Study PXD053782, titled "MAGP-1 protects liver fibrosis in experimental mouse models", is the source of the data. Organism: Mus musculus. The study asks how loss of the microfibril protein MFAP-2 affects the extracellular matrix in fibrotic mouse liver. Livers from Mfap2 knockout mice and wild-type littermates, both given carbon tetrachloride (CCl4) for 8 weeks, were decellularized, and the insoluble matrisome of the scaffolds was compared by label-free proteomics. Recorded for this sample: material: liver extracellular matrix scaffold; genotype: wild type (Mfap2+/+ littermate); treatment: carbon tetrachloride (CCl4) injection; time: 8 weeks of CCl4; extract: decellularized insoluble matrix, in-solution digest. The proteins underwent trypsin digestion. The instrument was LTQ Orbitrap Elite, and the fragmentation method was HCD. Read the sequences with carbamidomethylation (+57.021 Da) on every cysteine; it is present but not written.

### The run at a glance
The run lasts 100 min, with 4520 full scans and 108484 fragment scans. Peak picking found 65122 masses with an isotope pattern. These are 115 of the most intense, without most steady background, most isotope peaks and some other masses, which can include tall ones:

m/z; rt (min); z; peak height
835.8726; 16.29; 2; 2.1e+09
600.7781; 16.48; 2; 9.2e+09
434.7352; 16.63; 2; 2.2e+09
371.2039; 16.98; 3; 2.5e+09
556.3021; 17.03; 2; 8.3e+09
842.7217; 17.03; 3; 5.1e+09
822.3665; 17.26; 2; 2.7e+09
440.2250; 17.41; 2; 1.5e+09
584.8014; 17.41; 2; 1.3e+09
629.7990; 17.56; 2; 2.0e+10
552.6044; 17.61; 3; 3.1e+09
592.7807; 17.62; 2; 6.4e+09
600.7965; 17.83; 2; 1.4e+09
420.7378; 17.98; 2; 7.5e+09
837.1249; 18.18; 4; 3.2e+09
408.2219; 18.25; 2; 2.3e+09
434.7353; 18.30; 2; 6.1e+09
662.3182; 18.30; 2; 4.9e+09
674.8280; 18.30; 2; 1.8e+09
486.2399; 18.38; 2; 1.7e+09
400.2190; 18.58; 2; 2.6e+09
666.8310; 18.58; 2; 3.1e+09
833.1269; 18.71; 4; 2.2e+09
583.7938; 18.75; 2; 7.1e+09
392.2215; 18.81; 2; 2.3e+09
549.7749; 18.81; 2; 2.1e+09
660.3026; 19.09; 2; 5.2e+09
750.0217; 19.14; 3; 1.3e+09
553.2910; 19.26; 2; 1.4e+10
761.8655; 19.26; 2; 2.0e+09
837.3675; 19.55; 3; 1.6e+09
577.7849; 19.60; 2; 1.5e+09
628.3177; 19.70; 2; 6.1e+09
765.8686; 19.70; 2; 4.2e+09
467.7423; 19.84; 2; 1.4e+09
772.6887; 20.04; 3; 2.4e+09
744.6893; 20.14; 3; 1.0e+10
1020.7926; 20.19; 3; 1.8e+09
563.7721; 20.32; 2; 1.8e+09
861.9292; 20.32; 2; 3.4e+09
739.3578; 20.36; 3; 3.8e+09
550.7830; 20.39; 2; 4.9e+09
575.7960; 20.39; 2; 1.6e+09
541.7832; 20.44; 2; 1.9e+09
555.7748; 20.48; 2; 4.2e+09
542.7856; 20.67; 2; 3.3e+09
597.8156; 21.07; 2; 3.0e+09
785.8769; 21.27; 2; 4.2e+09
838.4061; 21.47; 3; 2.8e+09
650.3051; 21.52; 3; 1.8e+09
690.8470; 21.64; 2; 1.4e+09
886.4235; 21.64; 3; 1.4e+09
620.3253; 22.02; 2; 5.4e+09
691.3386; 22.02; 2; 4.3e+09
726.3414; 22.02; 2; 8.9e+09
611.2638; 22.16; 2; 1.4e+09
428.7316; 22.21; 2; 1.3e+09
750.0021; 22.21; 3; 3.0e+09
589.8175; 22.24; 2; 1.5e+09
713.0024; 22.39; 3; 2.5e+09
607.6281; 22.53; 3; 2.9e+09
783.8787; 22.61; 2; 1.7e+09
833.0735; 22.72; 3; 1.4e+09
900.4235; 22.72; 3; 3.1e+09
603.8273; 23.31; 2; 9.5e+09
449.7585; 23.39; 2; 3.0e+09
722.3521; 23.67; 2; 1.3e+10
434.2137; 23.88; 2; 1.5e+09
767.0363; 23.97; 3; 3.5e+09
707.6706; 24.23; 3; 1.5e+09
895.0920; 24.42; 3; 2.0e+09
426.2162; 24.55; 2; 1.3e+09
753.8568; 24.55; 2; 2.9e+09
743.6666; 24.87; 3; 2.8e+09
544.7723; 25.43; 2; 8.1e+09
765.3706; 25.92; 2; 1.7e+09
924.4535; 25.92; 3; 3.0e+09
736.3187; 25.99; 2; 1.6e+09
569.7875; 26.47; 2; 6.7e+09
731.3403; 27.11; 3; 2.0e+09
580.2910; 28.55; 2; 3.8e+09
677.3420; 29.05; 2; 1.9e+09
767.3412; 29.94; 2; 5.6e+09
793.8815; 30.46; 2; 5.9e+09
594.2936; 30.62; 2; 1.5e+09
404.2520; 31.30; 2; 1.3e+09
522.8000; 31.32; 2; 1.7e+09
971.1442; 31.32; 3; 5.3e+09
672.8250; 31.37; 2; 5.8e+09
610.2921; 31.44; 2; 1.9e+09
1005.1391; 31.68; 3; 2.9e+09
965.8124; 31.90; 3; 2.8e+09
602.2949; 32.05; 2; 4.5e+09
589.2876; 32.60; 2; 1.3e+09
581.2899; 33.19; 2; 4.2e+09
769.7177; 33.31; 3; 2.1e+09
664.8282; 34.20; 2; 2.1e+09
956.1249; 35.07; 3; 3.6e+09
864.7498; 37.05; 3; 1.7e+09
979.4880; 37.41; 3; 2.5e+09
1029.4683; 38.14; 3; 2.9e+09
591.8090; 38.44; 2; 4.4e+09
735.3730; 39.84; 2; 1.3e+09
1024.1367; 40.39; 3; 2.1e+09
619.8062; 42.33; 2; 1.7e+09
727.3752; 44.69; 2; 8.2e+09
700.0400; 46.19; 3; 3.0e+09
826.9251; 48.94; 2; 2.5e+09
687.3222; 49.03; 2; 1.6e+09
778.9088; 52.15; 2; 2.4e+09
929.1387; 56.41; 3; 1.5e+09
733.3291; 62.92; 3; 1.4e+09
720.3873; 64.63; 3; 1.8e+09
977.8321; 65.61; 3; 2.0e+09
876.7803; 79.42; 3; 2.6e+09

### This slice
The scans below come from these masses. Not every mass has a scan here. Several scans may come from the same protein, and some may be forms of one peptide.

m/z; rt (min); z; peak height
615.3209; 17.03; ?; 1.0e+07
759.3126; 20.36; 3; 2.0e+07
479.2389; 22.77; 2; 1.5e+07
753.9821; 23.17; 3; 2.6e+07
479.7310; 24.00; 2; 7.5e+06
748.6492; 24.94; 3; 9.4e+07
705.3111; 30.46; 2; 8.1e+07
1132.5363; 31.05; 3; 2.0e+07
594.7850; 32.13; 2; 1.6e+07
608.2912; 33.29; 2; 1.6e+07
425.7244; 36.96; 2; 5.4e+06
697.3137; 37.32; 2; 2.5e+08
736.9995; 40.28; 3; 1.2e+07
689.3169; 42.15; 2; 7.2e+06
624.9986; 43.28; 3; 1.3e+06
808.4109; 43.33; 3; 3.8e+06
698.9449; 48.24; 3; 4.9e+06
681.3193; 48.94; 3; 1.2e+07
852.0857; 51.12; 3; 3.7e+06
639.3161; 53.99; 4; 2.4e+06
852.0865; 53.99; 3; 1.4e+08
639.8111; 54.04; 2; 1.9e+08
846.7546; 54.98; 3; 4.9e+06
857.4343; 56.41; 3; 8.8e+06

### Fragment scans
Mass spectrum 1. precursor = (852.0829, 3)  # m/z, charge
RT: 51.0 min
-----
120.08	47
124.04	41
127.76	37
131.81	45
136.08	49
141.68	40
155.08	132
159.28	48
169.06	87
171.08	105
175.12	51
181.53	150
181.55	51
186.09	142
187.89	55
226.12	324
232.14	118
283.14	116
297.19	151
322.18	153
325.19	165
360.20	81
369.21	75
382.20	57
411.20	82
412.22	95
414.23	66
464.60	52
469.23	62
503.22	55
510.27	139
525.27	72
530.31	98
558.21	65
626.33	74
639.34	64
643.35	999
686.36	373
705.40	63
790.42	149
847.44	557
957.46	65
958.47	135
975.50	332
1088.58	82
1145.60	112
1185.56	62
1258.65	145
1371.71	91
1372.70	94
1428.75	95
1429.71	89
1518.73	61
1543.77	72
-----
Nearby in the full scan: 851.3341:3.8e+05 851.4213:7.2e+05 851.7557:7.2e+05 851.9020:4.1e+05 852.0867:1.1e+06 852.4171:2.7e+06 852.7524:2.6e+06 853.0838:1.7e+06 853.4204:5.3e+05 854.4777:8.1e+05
Marked peaks:
  175.12 y1
  232.14 y2
  360.20 y3
  530.31 y5
  643.35 y6
  322.18 y6^2
  790.42 y7
  847.44 y8
  975.50 y9
  1088.58 y10
  1145.60 y11
  1258.65 y12
  1371.71 y13
  686.36 y13^2
  186.09 b2
  283.14 b3
  411.20 b5
  510.27 b6
  626.33 y6-NH3
  958.47 y9-NH3
  169.06 b2-NH3
  155.08 internal-PG
  171.08 internal-GP(ox)
  226.12 internal-QP
  325.19 internal-PGAV
  412.22 internal-P(ox)GLQ
  525.27 internal-P(ox)P(ox)GLQ
  120.08 imm(F)
  136.08 imm(Y)
Possible peptides:
* GQPGAVGPQGYNGP(ox)P(ox)GLQGFP(ox)GLQGR | 0.85
Source protein: Collagen alpha-2(IV) chain (Col4a2, P08122)

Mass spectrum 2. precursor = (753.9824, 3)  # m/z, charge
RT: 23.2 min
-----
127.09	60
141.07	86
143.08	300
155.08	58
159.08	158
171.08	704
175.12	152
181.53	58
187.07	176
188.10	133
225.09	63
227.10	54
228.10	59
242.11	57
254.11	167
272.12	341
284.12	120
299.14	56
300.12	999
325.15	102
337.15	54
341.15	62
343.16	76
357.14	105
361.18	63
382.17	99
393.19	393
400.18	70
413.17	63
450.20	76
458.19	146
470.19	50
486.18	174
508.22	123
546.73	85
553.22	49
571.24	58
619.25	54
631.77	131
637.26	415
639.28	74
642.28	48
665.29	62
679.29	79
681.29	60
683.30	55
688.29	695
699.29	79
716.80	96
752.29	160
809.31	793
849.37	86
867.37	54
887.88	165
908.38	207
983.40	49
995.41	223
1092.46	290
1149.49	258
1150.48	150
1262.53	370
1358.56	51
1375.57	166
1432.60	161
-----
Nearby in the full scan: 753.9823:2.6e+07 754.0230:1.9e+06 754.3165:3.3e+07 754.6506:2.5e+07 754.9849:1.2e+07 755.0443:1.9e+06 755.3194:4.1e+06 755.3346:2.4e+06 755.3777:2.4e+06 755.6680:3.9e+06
Marked peaks:
  175.12 y1
  393.19 y3
  508.22 y4
  637.26 y5
  752.29 y6
  809.31 y7
  908.38 y8
  995.41 y9
  1092.46 y10
  546.73 y10^2
  1149.49 y11
  1262.53 y12
  631.77 y12^2
  1375.57 y13
  688.29 y13^2
  1432.60 y14
  716.80 y14^2
  887.88 y18^2
  187.07 b2
  300.12 b3
  357.14 b4
  486.18 b5
  619.25 y5-H2O
  1358.56 y13-NH3
  679.29 y13-H2O^2
  159.08 a2
  272.12 a3
  458.19 a5
  127.09 internal-GP-CO
  143.08 internal-P(ox)G-CO
  155.08 internal-GP
  171.08 internal-P(ox)G
  227.10 internal-P(ox)P(ox)
  242.11 internal-AGP(ox)
  284.12 internal-GP(ox)P(ox)
  341.15 internal-GP(ox)P(ox)G
  343.16 internal-P(ox)GTA
  400.18 internal-P(ox)GTAG
  413.17 internal-P(ox)GEP(ox)
  470.19 internal-P(ox)GEP(ox)G
  571.24 internal-P(ox)GEP(ox)GT
Possible peptides:
* GEP(ox)GEP(ox)GTAGP(ox)P(ox)GPSVGDEDSMR | 0.70
Source protein: Collagen alpha-2(IV) chain (Col4a2, P08122), if the peptide is right

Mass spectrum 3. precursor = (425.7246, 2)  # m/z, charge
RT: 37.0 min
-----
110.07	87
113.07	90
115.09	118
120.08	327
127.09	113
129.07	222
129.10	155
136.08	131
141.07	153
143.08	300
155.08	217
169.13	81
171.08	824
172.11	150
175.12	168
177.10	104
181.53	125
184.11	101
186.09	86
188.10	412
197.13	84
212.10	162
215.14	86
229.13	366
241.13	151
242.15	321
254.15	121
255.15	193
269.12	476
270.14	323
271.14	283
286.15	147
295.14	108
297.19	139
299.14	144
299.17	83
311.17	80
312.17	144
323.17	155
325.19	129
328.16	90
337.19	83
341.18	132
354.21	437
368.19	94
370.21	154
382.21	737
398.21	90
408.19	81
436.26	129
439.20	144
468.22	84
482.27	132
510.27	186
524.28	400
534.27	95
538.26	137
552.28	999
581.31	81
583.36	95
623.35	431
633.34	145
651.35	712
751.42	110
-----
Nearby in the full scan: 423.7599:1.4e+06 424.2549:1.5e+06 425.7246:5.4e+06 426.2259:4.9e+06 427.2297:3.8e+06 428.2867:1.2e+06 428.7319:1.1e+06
Marked peaks:
  270.14 y3
  341.18 y4
  398.21 y5
  129.07 b2
  382.21 b5
  510.27 b7
  581.31 b8
  155.08 y2-H2O
  323.17 y4-H2O
  354.21 a5
  482.27 a7
Possible peptides:
* GAPGVAGAPGP | 0.75
Source protein: Collagen alpha-2(IV) chain (Col4a2, P08122), if the peptide is right

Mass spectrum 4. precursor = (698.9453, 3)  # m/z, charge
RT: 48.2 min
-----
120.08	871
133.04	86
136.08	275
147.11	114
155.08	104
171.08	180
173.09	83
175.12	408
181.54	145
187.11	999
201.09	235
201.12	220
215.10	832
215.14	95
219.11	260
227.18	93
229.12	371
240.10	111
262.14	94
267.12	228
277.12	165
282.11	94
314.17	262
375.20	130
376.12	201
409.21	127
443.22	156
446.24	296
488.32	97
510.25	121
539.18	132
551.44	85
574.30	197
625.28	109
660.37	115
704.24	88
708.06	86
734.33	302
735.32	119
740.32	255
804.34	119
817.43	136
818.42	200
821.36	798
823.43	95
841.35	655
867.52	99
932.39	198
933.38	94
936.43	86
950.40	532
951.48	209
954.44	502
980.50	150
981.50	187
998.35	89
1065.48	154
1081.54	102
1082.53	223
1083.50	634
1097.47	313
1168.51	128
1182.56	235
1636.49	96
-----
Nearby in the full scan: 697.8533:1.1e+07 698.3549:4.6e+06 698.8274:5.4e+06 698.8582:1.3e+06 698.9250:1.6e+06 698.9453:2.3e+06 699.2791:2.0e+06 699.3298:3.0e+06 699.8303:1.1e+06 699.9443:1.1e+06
Marked peaks:
  175.12 y1
  375.20 y3
  446.24 y4
  574.30 y5
  734.33 y6
  821.36 y7
  950.40 y8
  1097.47 y9
  1168.51 y10
  539.18 b4
  804.34 y7-NH3
  932.39 y8-H2O
  933.38 y8-NH3
  267.12 a2
  376.12 internal-MED
  120.08 imm(F)
  133.04 imm(C(cam))
  136.08 imm(Y)
Possible peptides:
* YMEDMEQAFESCQAAER | 0.99
Source protein: Protein kinase C and casein kinase II substrate protein 3 (Pacsin3, Q99JB8)
Likely interfering peptide: DVVELTDDTFDK (2+, m/z 698.83): y1 147.11, b2 215.10, y2 262.14, b3 314.17, y3 409.21, b4 443.22, y5 625.28, y7 841.35, y8 954.44, y10 1182.56

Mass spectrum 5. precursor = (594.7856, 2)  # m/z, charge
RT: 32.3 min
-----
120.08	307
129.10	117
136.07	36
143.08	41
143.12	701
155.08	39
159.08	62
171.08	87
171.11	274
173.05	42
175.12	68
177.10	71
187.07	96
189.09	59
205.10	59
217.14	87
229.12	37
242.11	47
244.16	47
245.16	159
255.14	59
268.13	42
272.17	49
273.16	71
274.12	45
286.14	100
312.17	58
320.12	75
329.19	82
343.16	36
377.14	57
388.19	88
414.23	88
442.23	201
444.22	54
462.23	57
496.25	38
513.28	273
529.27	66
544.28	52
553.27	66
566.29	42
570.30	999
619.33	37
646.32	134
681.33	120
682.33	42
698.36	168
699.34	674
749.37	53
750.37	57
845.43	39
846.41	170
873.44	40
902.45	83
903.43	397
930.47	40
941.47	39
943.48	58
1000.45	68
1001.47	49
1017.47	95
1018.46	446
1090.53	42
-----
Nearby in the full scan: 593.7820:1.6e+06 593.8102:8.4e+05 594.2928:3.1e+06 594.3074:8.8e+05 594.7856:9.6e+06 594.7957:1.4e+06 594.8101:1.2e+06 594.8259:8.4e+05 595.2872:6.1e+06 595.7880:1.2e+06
Marked peaks:
  175.12 y1
  272.17 y2
  329.19 y3
  513.28 y5
  570.30 y6
  699.34 y7
  846.41 y8
  903.43 y9
  1018.46 y10
  171.11 b2
  286.14 b3
  343.16 b4
  255.14 y2-NH3
  312.17 y3-NH3
  496.25 y5-NH3
  553.27 y6-NH3
  681.33 y7-H2O
  682.33 y7-NH3
  1000.45 y10-H2O
  268.13 b3-H2O
  143.12 a2
  155.08 internal-GP
  159.08 internal-Q(deam)G-CO
  173.05 internal-DG
  177.10 internal-GF-CO
  187.07 internal-Q(deam)G
  205.10 internal-GF
  229.12 internal-LD
  242.11 internal-GPS
  320.12 internal-DGF
  120.08 imm(F)
Possible peptides:
* GLDGFQ(deam)GPSGPR | 0.98
Source protein: Collagen alpha-2(IV) chain (Col4a2, P08122)

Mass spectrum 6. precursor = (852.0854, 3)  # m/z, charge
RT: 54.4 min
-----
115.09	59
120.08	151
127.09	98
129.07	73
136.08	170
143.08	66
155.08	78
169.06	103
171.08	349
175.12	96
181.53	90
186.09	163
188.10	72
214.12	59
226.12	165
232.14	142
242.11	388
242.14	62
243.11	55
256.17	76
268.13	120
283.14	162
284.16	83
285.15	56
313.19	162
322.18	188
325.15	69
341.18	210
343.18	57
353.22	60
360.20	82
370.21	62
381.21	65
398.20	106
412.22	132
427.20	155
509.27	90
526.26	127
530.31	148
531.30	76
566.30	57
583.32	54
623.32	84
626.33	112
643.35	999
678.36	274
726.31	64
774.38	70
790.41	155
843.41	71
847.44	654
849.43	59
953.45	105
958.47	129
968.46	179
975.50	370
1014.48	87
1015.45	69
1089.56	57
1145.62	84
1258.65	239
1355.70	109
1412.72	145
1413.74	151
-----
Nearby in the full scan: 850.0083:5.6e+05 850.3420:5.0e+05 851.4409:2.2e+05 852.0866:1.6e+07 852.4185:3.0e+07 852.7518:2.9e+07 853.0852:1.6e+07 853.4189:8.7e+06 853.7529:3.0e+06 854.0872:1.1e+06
The same precursor as scan 1, but 3 min later. A modification may sit on another residue here, which would move the fragments between the two sites. Shared peaks include that scan's y5, y6, y6^2, y7, y8, y9, y11 and y12.
Marked peaks:
  175.12 y1
  232.14 y2
  360.20 y3
  530.31 y5
  643.35 y6
  322.18 y6^2
  790.41 y7
  847.44 y8
  975.50 y9
  1145.62 y11
  1258.65 y12
  1355.70 y13
  678.36 y13^2
  1412.72 y14
  186.09 b2
  427.20 b5
  526.26 b6
  626.33 y6-NH3
  958.47 y9-NH3
  169.06 b2-NH3
  127.09 internal-GP-CO
  129.07 internal-GA
  143.08 internal-P(ox)G-CO
  155.08 internal-GP
  171.08 internal-P(ox)G
  214.12 internal-QP(ox)-CO
  226.12 internal-PQ
  242.11 internal-QP(ox)
  268.13 internal-GPP(ox)
  283.14 internal-GPQ
  284.16 internal-P(ox)GL
  285.15 internal-GAVG
  325.15 internal-GPP(ox)G
  341.18 internal-P(ox)GAV
  381.21 internal-PP(ox)GL
  398.20 internal-P(ox)GAVG
  412.22 internal-P(ox)GLQ
  509.27 internal-PP(ox)GLQ
  120.08 imm(F)
  136.08 imm(Y)
Possible peptides:
* GQP(ox)GAVGPQGYNGPP(ox)GLQGFP(ox)GLQGR | 0.70
Source protein: Collagen alpha-2(IV) chain (Col4a2, P08122), if the peptide is right

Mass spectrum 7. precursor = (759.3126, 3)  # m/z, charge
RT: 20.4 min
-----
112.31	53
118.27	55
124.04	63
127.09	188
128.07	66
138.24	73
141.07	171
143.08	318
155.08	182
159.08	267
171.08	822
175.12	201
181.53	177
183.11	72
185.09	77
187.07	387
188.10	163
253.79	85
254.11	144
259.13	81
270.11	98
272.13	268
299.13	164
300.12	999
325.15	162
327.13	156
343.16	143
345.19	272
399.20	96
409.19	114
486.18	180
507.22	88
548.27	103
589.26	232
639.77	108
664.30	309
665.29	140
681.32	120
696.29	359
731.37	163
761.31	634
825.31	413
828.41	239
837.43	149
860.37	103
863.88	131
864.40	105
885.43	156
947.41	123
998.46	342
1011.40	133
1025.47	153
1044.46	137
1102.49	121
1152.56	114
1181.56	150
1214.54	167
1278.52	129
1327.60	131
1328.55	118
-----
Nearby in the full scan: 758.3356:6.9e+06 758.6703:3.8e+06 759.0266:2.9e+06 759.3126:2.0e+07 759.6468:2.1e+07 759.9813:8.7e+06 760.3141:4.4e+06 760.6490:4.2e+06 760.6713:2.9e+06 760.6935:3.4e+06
Marked peaks:
  175.12 y1
  409.19 y3
  327.13 y5^2
  825.31 y7
  1011.40 y9
  1278.52 y12
  639.77 y12^2
  696.29 y13^2
  187.07 b2
  300.12 b3
  486.18 b5
  345.19 y3-CH4SO
  589.26 y5-CH4SO
  761.31 y7-CH4SO
  860.37 y8-CH4SO
  947.41 y9-CH4SO
  1044.46 y10-CH4SO
  159.08 a2
  272.13 a3
  343.16 internal-P(ox)GTA
Possible peptides:
* GEP(ox)GEP(ox)GTAGP(ox)P(ox)GPSVGDEDSM(ox)R | 0.35
Source protein: Collagen alpha-2(IV) chain (Col4a2, P08122), if the peptide is right

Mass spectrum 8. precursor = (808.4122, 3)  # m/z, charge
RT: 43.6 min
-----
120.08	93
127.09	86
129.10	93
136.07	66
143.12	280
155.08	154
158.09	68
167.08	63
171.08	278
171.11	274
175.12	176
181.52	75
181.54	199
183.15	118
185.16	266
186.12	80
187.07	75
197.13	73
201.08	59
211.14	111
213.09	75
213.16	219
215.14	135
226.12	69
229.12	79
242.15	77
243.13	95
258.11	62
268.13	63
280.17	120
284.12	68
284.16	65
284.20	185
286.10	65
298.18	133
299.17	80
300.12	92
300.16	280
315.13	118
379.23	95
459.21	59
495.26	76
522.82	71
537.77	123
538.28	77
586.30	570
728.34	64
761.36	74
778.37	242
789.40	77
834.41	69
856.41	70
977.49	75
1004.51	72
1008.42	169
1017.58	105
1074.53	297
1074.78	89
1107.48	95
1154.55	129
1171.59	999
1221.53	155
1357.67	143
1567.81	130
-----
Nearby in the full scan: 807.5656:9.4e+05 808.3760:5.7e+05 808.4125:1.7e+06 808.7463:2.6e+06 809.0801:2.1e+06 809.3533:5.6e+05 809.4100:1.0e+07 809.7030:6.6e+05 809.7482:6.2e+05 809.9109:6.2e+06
Marked peaks:
  175.12 y1
  789.40 y6
  977.49 y8
  1074.53 y9
  537.77 y9^2
  1171.59 y10
  586.30 y10^2
  1357.67 y12
  1567.81 y14
  171.11 b2
  300.16 b3
  728.34 b7
  856.41 b8
  158.09 y1-NH3
  1154.55 y10-NH3
  143.12 a2
  183.15 internal-PI-CO
  187.07 internal-EG
  197.13 internal-VP
  211.14 internal-PI
  215.14 internal-EL-CO
  226.12 internal-QP
  229.12 internal-VE
  243.13 internal-EL
  258.11 internal-EQ
  280.17 internal-PIS-H2O
  284.16 internal-SVP
  298.18 internal-PIS
  315.13 internal-GEQ
  136.07 imm(Y)
Possible peptides:
* AVELEGEQPISVPPSTNHTVYR | 0.90
Source protein: Delta-1-pyrroline-5-carboxylate dehydrogenase, mitochondrial (Aldh4a1, Q8CHT0)

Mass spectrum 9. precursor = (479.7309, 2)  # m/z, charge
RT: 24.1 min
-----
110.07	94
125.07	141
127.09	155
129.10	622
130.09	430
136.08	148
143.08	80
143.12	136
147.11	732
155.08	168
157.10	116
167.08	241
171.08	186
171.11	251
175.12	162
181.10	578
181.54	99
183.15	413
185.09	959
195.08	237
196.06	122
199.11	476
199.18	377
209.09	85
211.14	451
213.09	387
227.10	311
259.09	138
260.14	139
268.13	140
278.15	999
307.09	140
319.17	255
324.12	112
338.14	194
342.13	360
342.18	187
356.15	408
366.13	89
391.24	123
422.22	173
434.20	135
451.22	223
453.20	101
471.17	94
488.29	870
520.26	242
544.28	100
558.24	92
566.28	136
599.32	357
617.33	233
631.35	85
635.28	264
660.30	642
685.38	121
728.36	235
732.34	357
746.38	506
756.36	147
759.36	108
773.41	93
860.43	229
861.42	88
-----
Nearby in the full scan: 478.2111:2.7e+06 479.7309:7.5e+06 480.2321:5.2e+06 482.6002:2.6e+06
Marked peaks:
  147.11 y1
  278.15 y2
  391.24 y3
  488.29 y4
  617.33 y5
  746.38 y6
  422.22 y7^2
  213.09 b2
  342.13 b3
  471.17 b4
  129.10 y1-H2O
  130.09 y1-NH3
  260.14 y2-H2O
  599.32 y5-H2O
  728.36 y6-H2O
  195.08 b2-H2O
  324.12 b3-H2O
  185.09 a2
  338.14 internal-PQ(deam)E-H2O
  342.18 internal-PIM
  356.15 internal-PQ(deam)E
  453.20 internal-PQ(deam)EP
  566.28 internal-PQ(deam)EPI
Possible peptides:
* DPQ(deam)EPIMK | 0.99
Source protein: Delta-1-pyrroline-5-carboxylate dehydrogenase, mitochondrial (Aldh4a1, Q8CHT0)

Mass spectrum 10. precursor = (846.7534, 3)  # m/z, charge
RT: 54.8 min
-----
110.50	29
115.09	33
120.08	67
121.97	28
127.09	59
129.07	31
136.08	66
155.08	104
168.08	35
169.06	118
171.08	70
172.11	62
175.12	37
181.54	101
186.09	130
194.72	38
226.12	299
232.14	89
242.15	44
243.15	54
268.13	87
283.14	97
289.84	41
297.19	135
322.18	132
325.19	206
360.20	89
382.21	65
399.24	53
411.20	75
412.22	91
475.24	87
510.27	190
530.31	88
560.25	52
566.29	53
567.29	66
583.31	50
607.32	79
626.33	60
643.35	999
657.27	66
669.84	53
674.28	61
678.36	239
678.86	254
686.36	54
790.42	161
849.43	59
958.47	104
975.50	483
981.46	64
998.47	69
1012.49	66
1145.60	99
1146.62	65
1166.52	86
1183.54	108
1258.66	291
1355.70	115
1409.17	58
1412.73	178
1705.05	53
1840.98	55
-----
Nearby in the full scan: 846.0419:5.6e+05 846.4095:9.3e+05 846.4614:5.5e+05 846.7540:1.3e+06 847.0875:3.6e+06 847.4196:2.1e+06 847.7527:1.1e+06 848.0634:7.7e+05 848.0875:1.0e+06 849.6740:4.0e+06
Relative to scan 1, this peptide measures about 15.99 Da lighter. Shared peaks include that scan's y3, y5, y6, y6^2, y7, y9, y11 and y12. Moved by the same mass, divided by the ion's charge: scan 1's y13 to 1355.70, y13^2 to 678.36.
Marked peaks:
  175.12 y1
  232.14 y2
  360.20 y3
  530.31 y5
  643.35 y6
  322.18 y6^2
  790.42 y7
  975.50 y9
  1145.60 y11
  1258.66 y12
  1355.70 y13
  678.36 y13^2
  1412.73 y14
  186.09 b2
  283.14 b3
  411.20 b5
  510.27 b6
  567.29 b7
  849.43 b10
  1012.49 b11
  1183.54 b13
  626.33 y6-NH3
  958.47 y9-NH3
  669.84 y13-NH3^2
  168.08 b2-H2O
  169.06 b2-NH3
  1166.52 b13-NH3
  127.09 internal-PG-CO
  129.07 internal-GA
  155.08 internal-PG
  171.08 internal-P(ox)G
  226.12 internal-QP
  242.15 internal-LQ
  268.13 internal-GPP(ox)
  325.19 internal-PGAV
  382.21 internal-VGPQ
  412.22 internal-P(ox)GLQ
  560.25 internal-PQGYN
  566.29 internal-PP(ox)GLQG
  120.08 imm(F)
  136.08 imm(Y)
  678.86 y13^2 isotope
Possible peptides:
* GQPGAVGPQGYNGPP(ox)GLQGFP(ox)GLQGR | 0.90
Source protein: Collagen alpha-2(IV) chain (Col4a2, P08122)

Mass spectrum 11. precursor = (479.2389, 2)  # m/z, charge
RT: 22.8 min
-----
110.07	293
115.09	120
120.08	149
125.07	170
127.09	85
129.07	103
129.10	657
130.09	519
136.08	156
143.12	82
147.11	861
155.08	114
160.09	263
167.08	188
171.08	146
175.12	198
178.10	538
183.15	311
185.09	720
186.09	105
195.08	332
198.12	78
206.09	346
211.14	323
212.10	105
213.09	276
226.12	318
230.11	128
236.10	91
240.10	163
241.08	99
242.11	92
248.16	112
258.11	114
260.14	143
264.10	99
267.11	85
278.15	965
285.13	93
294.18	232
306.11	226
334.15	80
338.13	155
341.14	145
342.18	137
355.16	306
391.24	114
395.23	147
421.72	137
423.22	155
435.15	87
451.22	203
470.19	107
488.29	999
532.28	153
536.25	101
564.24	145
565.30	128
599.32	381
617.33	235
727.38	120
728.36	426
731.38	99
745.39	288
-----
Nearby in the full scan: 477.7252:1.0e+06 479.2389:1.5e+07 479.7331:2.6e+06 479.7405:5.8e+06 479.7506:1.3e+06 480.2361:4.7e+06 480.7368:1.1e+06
Relative to scan 9, this peptide measures about 0.98 Da lighter. The peaks in common include that scan's b2, y1, y2, y3, y4 and y5. Moved by the same mass, divided by the ion's charge: that scan's b3 to 341.14, b4 to 470.19, y6 to 745.39, y7^2 to 421.72.
Marked peaks:
  147.11 y1
  278.15 y2
  391.24 y3
  488.29 y4
  617.33 y5
  745.39 y6
  421.72 y7^2
  213.09 b2
  341.14 b3
  470.19 b4
  129.10 y1-H2O
  130.09 y1-NH3
  260.14 y2-H2O
  599.32 y5-H2O
  727.38 y6-H2O
  728.36 y6-NH3
  195.08 b2-H2O
  185.09 a2
  183.15 internal-PI-CO
  198.12 internal-PQ-CO
  211.14 internal-PI
  226.12 internal-PQ
  230.11 internal-QE-CO
  240.10 internal-QE-H2O
  258.11 internal-QE
  342.18 internal-PIM
  355.16 internal-PQE
  565.30 internal-PQEPI
Possible peptides:
* DPQEPIMK | 0.99
Source protein: Delta-1-pyrroline-5-carboxylate dehydrogenase, mitochondrial (Aldh4a1, Q8CHT0)

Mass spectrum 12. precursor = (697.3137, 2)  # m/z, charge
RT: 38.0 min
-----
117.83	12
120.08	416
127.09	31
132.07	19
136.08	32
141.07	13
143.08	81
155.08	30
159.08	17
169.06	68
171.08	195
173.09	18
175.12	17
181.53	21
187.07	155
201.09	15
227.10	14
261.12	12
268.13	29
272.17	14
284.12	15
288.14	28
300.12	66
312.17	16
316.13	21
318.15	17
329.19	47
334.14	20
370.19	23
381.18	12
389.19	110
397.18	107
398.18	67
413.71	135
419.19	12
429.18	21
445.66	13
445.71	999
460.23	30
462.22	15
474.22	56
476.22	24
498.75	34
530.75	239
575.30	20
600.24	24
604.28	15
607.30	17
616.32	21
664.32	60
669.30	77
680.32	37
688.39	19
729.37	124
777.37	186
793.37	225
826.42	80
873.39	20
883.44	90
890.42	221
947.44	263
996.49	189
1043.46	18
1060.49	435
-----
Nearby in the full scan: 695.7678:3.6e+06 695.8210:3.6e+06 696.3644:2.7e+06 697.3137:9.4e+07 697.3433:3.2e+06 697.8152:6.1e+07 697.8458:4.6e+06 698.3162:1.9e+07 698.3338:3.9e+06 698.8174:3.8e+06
Marked peaks:
  175.12 y1
  272.17 y2
  329.19 y3
  460.23 y4
  607.30 y5
  664.32 y6
  777.37 y7
  389.19 y7^2
  890.42 y8
  445.71 y8^2
  947.44 y9
  474.22 y9^2
  1060.49 y10
  530.75 y10^2
  604.28 y11^2
  187.07 b2
  334.14 b3
  312.17 y3-NH3
  873.39 y8-NH3
  1043.46 y10-NH3
  169.06 b2-H2O
  316.13 b3-H2O
  429.18 b4-H2O
  159.08 a2
  127.09 internal-GP-CO
  143.08 internal-P(ox)G-CO
  155.08 internal-GP
  171.08 internal-P(ox)G
  227.10 internal-P(ox)P(ox)
  261.12 internal-FP(ox)
  284.12 internal-P(ox)GP(ox)
  318.15 internal-GFP(ox)
  120.08 imm(F)
Possible peptides:
* EGFP(ox)GP(ox)P(ox)GFMGPR | 0.75
Source protein: Collagen alpha-2(IV) chain (Col4a2, P08122), if the peptide is right

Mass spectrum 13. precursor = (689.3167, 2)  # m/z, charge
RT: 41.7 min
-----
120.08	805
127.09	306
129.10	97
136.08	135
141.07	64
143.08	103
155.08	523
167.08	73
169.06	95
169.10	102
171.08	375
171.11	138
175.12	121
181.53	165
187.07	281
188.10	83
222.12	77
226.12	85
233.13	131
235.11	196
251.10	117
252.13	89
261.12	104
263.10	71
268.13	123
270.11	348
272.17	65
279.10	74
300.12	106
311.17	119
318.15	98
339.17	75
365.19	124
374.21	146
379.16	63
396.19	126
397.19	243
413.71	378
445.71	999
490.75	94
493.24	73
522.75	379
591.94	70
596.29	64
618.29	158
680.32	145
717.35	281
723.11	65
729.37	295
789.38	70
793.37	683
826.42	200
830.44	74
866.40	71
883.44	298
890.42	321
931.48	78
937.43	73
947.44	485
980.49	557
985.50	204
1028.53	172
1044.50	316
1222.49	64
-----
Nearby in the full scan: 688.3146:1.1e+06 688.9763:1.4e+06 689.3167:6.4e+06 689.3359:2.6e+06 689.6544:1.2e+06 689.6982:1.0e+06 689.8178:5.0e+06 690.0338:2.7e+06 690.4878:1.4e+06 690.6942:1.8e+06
Marked peaks:
  175.12 y1
  272.17 y2
  680.32 y6
  793.37 y7
  397.19 y7^2
  890.42 y8
  445.71 y8^2
  947.44 y9
  1044.50 y10
  522.75 y10^2
  596.29 y11^2
  187.07 b2
  729.37 y7-CH4SO
  365.19 y7-CH4SO^2
  826.42 y8-CH4SO
  413.71 y8-CH4SO^2
  883.44 y9-CH4SO
  980.49 y10-CH4SO
  490.75 y10-CH4SO^2
  169.06 b2-H2O
  252.13 internal-PGP
  268.13 internal-GPP(ox)
  318.15 internal-P(ox)GF
  120.08 imm(F)
Possible peptides:
* EGFPGPP(ox)GFM(ox)GPR | 0.70
Source protein: Collagen alpha-2(IV) chain (Col4a2, P08122), if the peptide is right

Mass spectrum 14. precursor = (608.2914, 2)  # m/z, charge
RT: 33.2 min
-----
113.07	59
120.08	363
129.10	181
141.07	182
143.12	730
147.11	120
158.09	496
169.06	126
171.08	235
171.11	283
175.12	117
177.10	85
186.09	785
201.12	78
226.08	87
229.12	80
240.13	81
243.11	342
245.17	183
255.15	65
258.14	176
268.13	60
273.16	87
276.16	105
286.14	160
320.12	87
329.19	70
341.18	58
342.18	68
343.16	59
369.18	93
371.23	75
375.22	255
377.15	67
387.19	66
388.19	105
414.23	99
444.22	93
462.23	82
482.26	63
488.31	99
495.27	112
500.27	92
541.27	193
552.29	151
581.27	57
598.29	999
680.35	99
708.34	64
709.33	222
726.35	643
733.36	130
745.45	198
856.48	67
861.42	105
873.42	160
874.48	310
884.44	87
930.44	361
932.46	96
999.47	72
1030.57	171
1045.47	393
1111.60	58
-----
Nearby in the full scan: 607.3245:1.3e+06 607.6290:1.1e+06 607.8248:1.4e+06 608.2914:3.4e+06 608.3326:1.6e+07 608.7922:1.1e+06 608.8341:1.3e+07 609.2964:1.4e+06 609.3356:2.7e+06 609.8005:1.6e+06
Compared with scan 5, the neutral mass is about 27.01 Da heavier. Shared peaks include scan 5's b2, b3, b4, y1 and y3. Moved by the same mass: that scan's y7 to 726.35, y8 to 873.42, y9 to 930.44, y10 to 1045.47.
Marked peaks:
  175.12 y1
  329.19 y3
  444.22 y4
  541.27 y5
  598.29 y6
  726.35 y7
  873.42 y8
  930.44 y9
  1045.47 y10
  171.11 b2
  286.14 b3
  343.16 b4
  158.09 y1-NH3
  255.15 y2-NH3
  581.27 y6-NH3
  708.34 y7-H2O
  709.33 y7-NH3
  268.13 b3-H2O
  143.12 a2
  258.14 a3
  186.09 internal-QG
  201.12 internal-LD-CO
  229.12 internal-LD
  320.12 internal-DGF
  120.08 imm(F)
Possible peptides:
* GLDGFQGPS(fo)GPR | 0.90
Source protein: Collagen alpha-2(IV) chain (Col4a2, P08122)

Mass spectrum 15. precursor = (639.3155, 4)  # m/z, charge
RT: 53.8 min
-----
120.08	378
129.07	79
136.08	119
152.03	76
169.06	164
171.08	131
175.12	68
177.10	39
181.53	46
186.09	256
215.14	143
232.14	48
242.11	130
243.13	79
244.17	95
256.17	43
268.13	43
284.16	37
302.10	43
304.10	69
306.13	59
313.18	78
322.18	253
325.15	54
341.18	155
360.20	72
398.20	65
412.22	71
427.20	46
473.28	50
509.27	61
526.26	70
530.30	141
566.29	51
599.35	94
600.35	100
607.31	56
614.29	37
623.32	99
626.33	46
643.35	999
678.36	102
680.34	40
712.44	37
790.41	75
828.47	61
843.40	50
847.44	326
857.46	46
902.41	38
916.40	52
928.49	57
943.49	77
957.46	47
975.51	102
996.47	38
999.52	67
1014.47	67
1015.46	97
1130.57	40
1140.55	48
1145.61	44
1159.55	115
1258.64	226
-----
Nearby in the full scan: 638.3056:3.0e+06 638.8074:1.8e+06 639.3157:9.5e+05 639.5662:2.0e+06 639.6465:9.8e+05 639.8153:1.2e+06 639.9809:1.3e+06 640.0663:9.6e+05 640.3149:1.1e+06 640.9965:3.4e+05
The same neutral mass as scan 1, in a different charge state, but 3 min later. A modification may sit on another residue here, which would move the fragments between the two sites. The peaks in common include that scan's y5, y6, y6^2, y7, y8, y9, y11 and y12.
Marked peaks:
  175.12 y1
  232.14 y2
  360.20 y3
  473.28 y4
  530.30 y5
  643.35 y6
  322.18 y6^2
  790.41 y7
  847.44 y8
  975.51 y9
  1145.61 y11
  1258.64 y12
  678.36 y13^2
  186.09 b2
  427.20 b5
  526.26 b6
  680.34 b8
  626.33 y6-NH3
  169.06 b2-NH3
  129.07 internal-GA
  171.08 internal-P(ox)G
  242.11 internal-QP(ox)
  268.13 internal-GPP(ox)
  284.16 internal-P(ox)GL
  325.15 internal-GPP(ox)G
  341.18 internal-P(ox)GAV
  398.20 internal-P(ox)GAVG
  412.22 internal-P(ox)GLQ
  566.29 internal-PP(ox)GLQG
  120.08 imm(F)
  136.08 imm(Y)
Possible peptides:
* GQP(ox)GAVGPQGYNGPP(ox)GLQGFP(ox)GLQGR | 0.70
Source protein: Collagen alpha-2(IV) chain (Col4a2, P08122), if the peptide is right

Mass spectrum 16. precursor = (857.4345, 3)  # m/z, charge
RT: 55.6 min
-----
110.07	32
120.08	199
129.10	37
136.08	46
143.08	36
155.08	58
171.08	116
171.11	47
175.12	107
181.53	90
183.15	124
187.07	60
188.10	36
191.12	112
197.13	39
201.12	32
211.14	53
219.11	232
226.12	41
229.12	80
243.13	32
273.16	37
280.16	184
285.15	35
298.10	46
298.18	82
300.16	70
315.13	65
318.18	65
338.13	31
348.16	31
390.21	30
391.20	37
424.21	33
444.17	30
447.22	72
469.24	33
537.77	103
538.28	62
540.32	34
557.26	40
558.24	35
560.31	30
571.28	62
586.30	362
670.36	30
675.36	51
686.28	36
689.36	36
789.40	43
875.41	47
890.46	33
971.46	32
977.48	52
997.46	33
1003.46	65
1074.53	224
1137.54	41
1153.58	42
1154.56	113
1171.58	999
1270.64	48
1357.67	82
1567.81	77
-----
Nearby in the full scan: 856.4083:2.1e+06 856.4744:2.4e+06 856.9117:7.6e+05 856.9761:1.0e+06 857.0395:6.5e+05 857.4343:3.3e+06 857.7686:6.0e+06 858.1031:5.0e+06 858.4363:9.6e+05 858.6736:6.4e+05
Relative to scan 8, the neutral mass is about 147.07 Da heavier. Shared peaks include scan 8's y6, y8, y9, y9^2, y10, y10^2, y12 and y14. Shifted by that mass: that scan's b2 to 318.18 (b3 here), b3 to 447.22 (b4 here), b7 to 875.41 (b8 here), b8 to 1003.46 (b9 here).
Marked peaks:
  175.12 y1
  675.36 y5
  789.40 y6
  977.48 y8
  1074.53 y9
  537.77 y9^2
  1171.58 y10
  586.30 y10^2
  1357.67 y12
  1567.81 y14
  219.11 b2
  318.18 b3
  447.22 b4
  560.31 b5
  875.41 b8
  1003.46 b9
  1153.58 y10-H2O
  1154.56 y10-NH3
  191.12 a2
  171.11 internal-AV
  183.15 internal-PI-CO
  187.07 internal-EG
  197.13 internal-VP
  201.12 internal-IS
  211.14 internal-PI
  226.12 internal-QP
  229.12 internal-VE
  243.13 internal-EL
  280.16 internal-PIS-H2O
  298.18 internal-PIS
  300.16 internal-AVE
  315.13 internal-GEQ
  444.17 internal-EGEQ
  110.07 imm(H)
  120.08 imm(F)
  136.08 imm(Y)
Possible peptides:
* FAVELEGEQPISVPPSTNHTVYR | 0.99
Source protein: Delta-1-pyrroline-5-carboxylate dehydrogenase, mitochondrial (Aldh4a1, Q8CHT0)

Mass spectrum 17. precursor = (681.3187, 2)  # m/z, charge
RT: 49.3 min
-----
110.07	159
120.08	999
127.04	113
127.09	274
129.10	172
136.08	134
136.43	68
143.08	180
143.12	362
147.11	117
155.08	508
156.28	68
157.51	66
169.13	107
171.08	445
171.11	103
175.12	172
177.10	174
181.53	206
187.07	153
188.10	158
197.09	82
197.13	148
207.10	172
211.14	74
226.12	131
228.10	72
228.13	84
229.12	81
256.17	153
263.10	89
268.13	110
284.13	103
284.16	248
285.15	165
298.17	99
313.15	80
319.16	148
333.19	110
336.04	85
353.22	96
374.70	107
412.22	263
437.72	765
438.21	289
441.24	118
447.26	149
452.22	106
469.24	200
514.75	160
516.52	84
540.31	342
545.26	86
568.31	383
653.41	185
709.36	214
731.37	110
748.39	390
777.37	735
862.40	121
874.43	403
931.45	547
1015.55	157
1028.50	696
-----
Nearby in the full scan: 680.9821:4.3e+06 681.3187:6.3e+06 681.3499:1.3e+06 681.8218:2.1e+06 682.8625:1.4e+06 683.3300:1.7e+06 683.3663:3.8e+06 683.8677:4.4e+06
Marked peaks:
  175.12 y1
  777.37 y7
  874.43 y8
  437.72 y8^2
  931.45 y9
  1028.50 y10
  514.75 y10^2
  187.07 b2
  120.08 imm(F)
Possible peptides:
* EGFPGPPGFM(ox)GPR | 0.99
Source protein: Collagen alpha-2(IV) chain (Col4a2, P08122)

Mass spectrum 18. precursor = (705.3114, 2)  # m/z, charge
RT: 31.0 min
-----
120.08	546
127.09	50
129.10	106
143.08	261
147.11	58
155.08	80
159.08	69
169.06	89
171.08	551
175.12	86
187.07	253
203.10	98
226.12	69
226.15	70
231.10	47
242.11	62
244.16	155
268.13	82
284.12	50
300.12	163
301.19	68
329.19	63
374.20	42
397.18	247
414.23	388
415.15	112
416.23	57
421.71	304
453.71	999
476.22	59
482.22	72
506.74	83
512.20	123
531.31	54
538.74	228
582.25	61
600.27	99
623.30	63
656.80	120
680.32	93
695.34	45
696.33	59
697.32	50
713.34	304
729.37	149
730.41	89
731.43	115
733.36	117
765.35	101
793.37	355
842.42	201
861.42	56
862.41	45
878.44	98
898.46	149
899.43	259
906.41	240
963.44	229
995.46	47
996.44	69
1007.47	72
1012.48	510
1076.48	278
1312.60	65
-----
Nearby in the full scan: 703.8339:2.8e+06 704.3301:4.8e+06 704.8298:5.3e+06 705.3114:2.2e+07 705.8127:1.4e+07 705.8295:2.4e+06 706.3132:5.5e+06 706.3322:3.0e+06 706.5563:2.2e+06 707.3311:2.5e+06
Compared with scan 17, this peptide measures about 47.99 Da heavier. Recurring here: scan 17's b2 and y1. Moved by the same mass, divided by the ion's charge: that scan's y10 to 1076.48, y10^2 to 538.74.
Marked peaks:
  175.12 y1
  329.19 y3
  476.22 y4
  623.30 y5
  680.32 y6
  793.37 y7
  397.18 y7^2
  906.41 y8
  453.71 y8^2
  963.44 y9
  482.22 y9^2
  1076.48 y10
  538.74 y10^2
  187.07 b2
  729.37 y7-CH4SO
  842.42 y8-CH4SO
  421.71 y8-CH4SO^2
  899.43 y9-CH4SO
  1012.48 y10-CH4SO
  506.74 y10-CH4SO^2
  169.06 b2-H2O
  159.08 a2
  284.12 internal-P(ox)GP(ox)
  120.08 imm(F)
Possible peptides:
* EGFP(ox)GP(ox)P(ox)GFM(ox)GPR | 0.85
Source protein: Collagen alpha-2(IV) chain (Col4a2, P08122)

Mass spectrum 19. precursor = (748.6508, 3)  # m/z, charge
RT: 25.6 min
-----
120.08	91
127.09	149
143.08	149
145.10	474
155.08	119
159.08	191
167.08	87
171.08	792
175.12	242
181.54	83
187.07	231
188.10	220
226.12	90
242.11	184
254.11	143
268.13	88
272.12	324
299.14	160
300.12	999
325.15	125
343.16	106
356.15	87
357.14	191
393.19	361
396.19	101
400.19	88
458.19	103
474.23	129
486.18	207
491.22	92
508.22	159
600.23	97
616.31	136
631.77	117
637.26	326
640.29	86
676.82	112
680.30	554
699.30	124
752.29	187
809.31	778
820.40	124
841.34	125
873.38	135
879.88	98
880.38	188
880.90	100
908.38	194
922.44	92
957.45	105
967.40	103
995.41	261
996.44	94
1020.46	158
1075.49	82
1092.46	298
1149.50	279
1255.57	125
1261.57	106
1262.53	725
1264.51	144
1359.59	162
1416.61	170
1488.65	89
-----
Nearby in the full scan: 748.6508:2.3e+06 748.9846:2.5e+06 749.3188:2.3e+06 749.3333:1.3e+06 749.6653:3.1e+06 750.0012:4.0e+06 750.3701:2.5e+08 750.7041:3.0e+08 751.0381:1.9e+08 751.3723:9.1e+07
Marked peaks:
  175.12 y1
  393.19 y3
  508.22 y4
  637.26 y5
  752.29 y6
  809.31 y7
  908.38 y8
  995.41 y9
  1092.46 y10
  1149.50 y11
  1262.53 y12
  631.77 y12^2
  1359.59 y13
  680.30 y13^2
  1416.61 y14
  879.88 y18^2
  187.07 b2
  300.12 b3
  357.14 b4
  486.18 b5
  159.08 a2
  272.12 a3
  458.19 a5
  127.09 internal-GP-CO
  143.08 internal-P(ox)G-CO
  155.08 internal-GP
  171.08 internal-P(ox)G
  226.12 internal-AGP
  242.11 internal-GPS
  268.13 internal-GPP(ox)
  325.15 internal-GPP(ox)G
  343.16 internal-P(ox)GTA
  400.19 internal-P(ox)GTAG
  880.38 y18^2 isotope
Possible peptides:
* GEP(ox)GEP(ox)GTAGPP(ox)GPSVGDEDSMR | 0.75
Source protein: Collagen alpha-2(IV) chain (Col4a2, P08122), if the peptide is right

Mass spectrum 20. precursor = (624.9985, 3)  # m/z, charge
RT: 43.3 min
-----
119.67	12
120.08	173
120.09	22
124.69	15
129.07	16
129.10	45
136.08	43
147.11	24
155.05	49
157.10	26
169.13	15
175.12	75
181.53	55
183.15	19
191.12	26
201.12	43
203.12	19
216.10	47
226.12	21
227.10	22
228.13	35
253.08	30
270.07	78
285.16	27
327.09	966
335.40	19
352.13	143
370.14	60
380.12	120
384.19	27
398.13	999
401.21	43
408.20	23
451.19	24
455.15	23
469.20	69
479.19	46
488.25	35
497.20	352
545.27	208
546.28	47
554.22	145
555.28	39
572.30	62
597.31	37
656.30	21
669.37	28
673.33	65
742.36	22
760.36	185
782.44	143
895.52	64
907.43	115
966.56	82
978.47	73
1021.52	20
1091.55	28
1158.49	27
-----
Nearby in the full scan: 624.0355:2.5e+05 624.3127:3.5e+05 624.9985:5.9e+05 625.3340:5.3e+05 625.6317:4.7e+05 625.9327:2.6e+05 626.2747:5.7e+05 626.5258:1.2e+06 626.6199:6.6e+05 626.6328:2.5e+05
Marked peaks:
  175.12 y1
  401.21 y3
  488.25 y4
  545.27 y5
  673.33 y6
  760.36 y7
  907.43 y8
  978.47 y9
  1091.55 y10
  546.28 y10^2
  572.30 b5
  669.37 b6
  782.44 b7
  895.52 b8
  966.56 b9
  384.19 y3-NH3
  656.30 y6-NH3
  555.28 b5-NH3
  120.08 imm(F)
Possible peptides:
* KVTNEPILAFSQGSPER | 0.99
Source protein: Delta-1-pyrroline-5-carboxylate dehydrogenase, mitochondrial (Aldh4a1, Q8CHT0)

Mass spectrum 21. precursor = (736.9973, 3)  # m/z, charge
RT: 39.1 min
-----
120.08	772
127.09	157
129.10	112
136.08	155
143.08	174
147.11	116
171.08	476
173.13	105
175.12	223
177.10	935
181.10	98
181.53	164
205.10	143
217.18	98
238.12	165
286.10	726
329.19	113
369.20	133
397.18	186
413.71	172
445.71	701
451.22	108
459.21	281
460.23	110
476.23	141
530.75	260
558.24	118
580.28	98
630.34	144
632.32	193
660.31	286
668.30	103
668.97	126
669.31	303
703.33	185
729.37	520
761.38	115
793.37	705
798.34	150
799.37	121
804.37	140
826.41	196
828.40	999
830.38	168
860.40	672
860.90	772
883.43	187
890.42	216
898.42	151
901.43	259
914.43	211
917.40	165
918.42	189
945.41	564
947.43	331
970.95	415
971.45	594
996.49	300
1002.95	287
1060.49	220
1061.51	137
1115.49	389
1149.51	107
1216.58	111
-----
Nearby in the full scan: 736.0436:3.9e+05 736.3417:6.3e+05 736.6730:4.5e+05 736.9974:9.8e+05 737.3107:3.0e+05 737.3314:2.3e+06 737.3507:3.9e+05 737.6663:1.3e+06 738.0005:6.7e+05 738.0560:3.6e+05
Compared with scan 18, this peptide measures about 799.36 Da heavier. The peaks in common include scan 18's y1, y3, y4, y7 and y7^2.
Marked peaks:
  175.12 y1
  329.19 y3
  476.23 y4
  793.37 y7
  397.18 y7^2
  890.42 y8
  445.71 y8^2
  947.43 y9
  1060.49 y10
  530.75 y10^2
  860.40 y16^2
  1002.95 y19^2
  668.97 y19^3
  205.10 b2
  945.41 b9
  1149.51 b11
  459.21 y4-NH3
  729.37 y7-CH4SO
  413.71 y8-CH4SO^2
  996.49 y10-CH4SO
  828.40 y16-CH4SO^2
  970.95 y19-CH4SO^2
  798.34 b8-H2O
  177.10 a2
  286.10 internal-P(ox)GD
  660.31 internal-P(ox)GREGF
  120.08 imm(F)
  860.90 y16^2 isotope
  971.45 y19-CH4SO^2 isotope
Possible peptides:
* GFP(ox)GDP(ox)GREGFP(ox)GPP(ox)GFM(ox)GPR | 0.70
Source protein: Collagen alpha-2(IV) chain (Col4a2, P08122), if the peptide is right

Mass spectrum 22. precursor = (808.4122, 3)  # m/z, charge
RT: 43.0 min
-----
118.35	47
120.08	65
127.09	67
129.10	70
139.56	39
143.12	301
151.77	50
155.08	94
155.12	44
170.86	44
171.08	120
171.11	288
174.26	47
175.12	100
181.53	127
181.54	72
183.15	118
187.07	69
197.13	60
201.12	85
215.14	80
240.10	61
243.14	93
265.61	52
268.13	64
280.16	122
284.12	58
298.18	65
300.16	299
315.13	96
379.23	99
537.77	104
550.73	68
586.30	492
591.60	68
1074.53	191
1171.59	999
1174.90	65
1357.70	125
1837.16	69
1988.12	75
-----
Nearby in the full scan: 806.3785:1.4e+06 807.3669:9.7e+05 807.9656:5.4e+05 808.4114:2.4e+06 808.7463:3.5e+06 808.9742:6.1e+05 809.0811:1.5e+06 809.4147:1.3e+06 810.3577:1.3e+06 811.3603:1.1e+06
Same precursor as scan 8. Shared peaks include that scan's b2, b3, y1, y9, y9^2, y10 and y10^2.
Marked peaks:
  175.12 y1
  1074.53 y9
  537.77 y9^2
  1171.59 y10
  586.30 y10^2
  171.11 b2
  300.16 b3
  143.12 a2
  187.07 internal-EG
  197.13 internal-VP
  201.12 internal-IS
  215.14 internal-EL-CO
  243.14 internal-EL
  280.16 internal-PIS-H2O
  298.18 internal-PIS
  315.13 internal-GEQ
Possible peptides:
* AVELEGEQPISVPPSTNHTVYR | 0.90
Source protein: Delta-1-pyrroline-5-carboxylate dehydrogenase, mitochondrial (Aldh4a1, Q8CHT0)

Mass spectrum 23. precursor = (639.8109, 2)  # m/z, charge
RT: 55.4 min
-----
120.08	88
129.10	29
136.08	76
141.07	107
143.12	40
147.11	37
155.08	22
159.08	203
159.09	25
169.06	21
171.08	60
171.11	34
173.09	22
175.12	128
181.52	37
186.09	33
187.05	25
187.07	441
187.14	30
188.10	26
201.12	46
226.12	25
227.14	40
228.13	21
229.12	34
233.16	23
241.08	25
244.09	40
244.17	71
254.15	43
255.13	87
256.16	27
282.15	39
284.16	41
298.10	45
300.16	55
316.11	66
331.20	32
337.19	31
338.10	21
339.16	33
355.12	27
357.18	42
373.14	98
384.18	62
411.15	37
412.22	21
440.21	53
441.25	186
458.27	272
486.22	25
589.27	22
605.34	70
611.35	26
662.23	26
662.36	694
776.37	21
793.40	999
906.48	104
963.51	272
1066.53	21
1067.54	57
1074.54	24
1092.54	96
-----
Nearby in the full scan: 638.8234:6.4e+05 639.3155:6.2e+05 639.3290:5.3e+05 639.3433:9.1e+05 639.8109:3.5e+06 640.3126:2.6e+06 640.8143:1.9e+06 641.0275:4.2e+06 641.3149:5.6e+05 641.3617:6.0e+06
Marked peaks:
  175.12 y1
  458.27 y4
  605.34 y5
  662.36 y6
  793.40 y7
  906.48 y8
  963.51 y9
  1092.54 y10
  187.07 b2
  316.11 b3
  373.14 b4
  486.22 b5
  441.25 y4-NH3
  776.37 y7-NH3
  1074.54 y10-H2O
  169.06 b2-H2O
  298.10 b3-H2O
  355.12 b4-H2O
  159.08 a2
  143.12 internal-GI-CO
  171.08 internal-P(ox)G
  171.11 internal-GI
  282.15 internal-EGI-H2O
  284.16 internal-P(ox)GI
  300.16 internal-EGI
  120.08 imm(F)
Possible peptides:
* GEEGIMGFP(ox)GIR | 0.99
Source protein: Collagen alpha-2(IV) chain (Col4a2, P08122)

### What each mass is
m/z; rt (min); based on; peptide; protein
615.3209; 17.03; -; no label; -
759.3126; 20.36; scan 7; GEP(ox)GEP(ox)GTAGP(ox)P(ox)GPSVGDEDSM(ox)R (only a guess); Col4a2, if the peptide is right
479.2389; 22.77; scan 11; DPQEPIMK; Aldh4a1
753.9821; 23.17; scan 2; GEP(ox)GEP(ox)GTAGP(ox)P(ox)GPSVGDEDSMR (uncertain); Col4a2, if the peptide is right
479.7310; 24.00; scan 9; DPQ(deam)EPIMK; Aldh4a1
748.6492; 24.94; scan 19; GEP(ox)GEP(ox)GTAGPP(ox)GPSVGDEDSMR (uncertain); Col4a2, if the peptide is right
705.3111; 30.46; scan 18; EGFP(ox)GP(ox)P(ox)GFM(ox)GPR; Col4a2
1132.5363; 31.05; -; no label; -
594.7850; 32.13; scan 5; GLDGFQ(deam)GPSGPR; Col4a2
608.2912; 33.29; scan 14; GLDGFQGPS(fo)GPR; Col4a2
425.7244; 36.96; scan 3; GAPGVAGAPGP (uncertain); Col4a2, if the peptide is right
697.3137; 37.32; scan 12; EGFP(ox)GP(ox)P(ox)GFMGPR (uncertain); Col4a2, if the peptide is right
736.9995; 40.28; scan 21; GFP(ox)GDP(ox)GREGFP(ox)GPP(ox)GFM(ox)GPR (uncertain); Col4a2, if the peptide is right
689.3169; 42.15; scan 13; EGFPGPP(ox)GFM(ox)GPR (uncertain); Col4a2, if the peptide is right
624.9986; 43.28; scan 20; KVTNEPILAFSQGSPER; Aldh4a1
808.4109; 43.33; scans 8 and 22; AVELEGEQPISVPPSTNHTVYR; Aldh4a1
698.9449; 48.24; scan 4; YMEDMEQAFESCQAAER; Pacsin3
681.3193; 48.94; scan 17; EGFPGPPGFM(ox)GPR; Col4a2
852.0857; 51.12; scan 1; GQPGAVGPQGYNGP(ox)P(ox)GLQGFP(ox)GLQGR; Col4a2
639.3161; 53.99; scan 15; GQP(ox)GAVGPQGYNGPP(ox)GLQGFP(ox)GLQGR (uncertain); Col4a2, if the peptide is right
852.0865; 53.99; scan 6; GQP(ox)GAVGPQGYNGPP(ox)GLQGFP(ox)GLQGR (uncertain); Col4a2, if the peptide is right
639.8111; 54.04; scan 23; GEEGIMGFP(ox)GIR; Col4a2
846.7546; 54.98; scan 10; GQPGAVGPQGYNGPP(ox)GLQGFP(ox)GLQGR; Col4a2
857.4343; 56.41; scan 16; FAVELEGEQPISVPPSTNHTVYR; Aldh4a1

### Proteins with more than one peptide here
- Scans 1, 5, 10, 14, 17, 18 and 23: 4 peptides of Collagen alpha-2(IV) chain (Col4a2, P08122). These scans cover residues 61-86, 291-302, 321-332 and 723-735 of its 1707 residues. Scans 2, 3, 6, 7, 12, 13, 15, 19 and 21 may belong here too.
- Scans 8, 9, 11, 16, 20 and 22: 4 peptides of Delta-1-pyrroline-5-carboxylate dehydrogenase, mitochondrial (Aldh4a1, Q8CHT0). These scans cover residues 30-46, 175-197 and 437-444 of its 562 residues.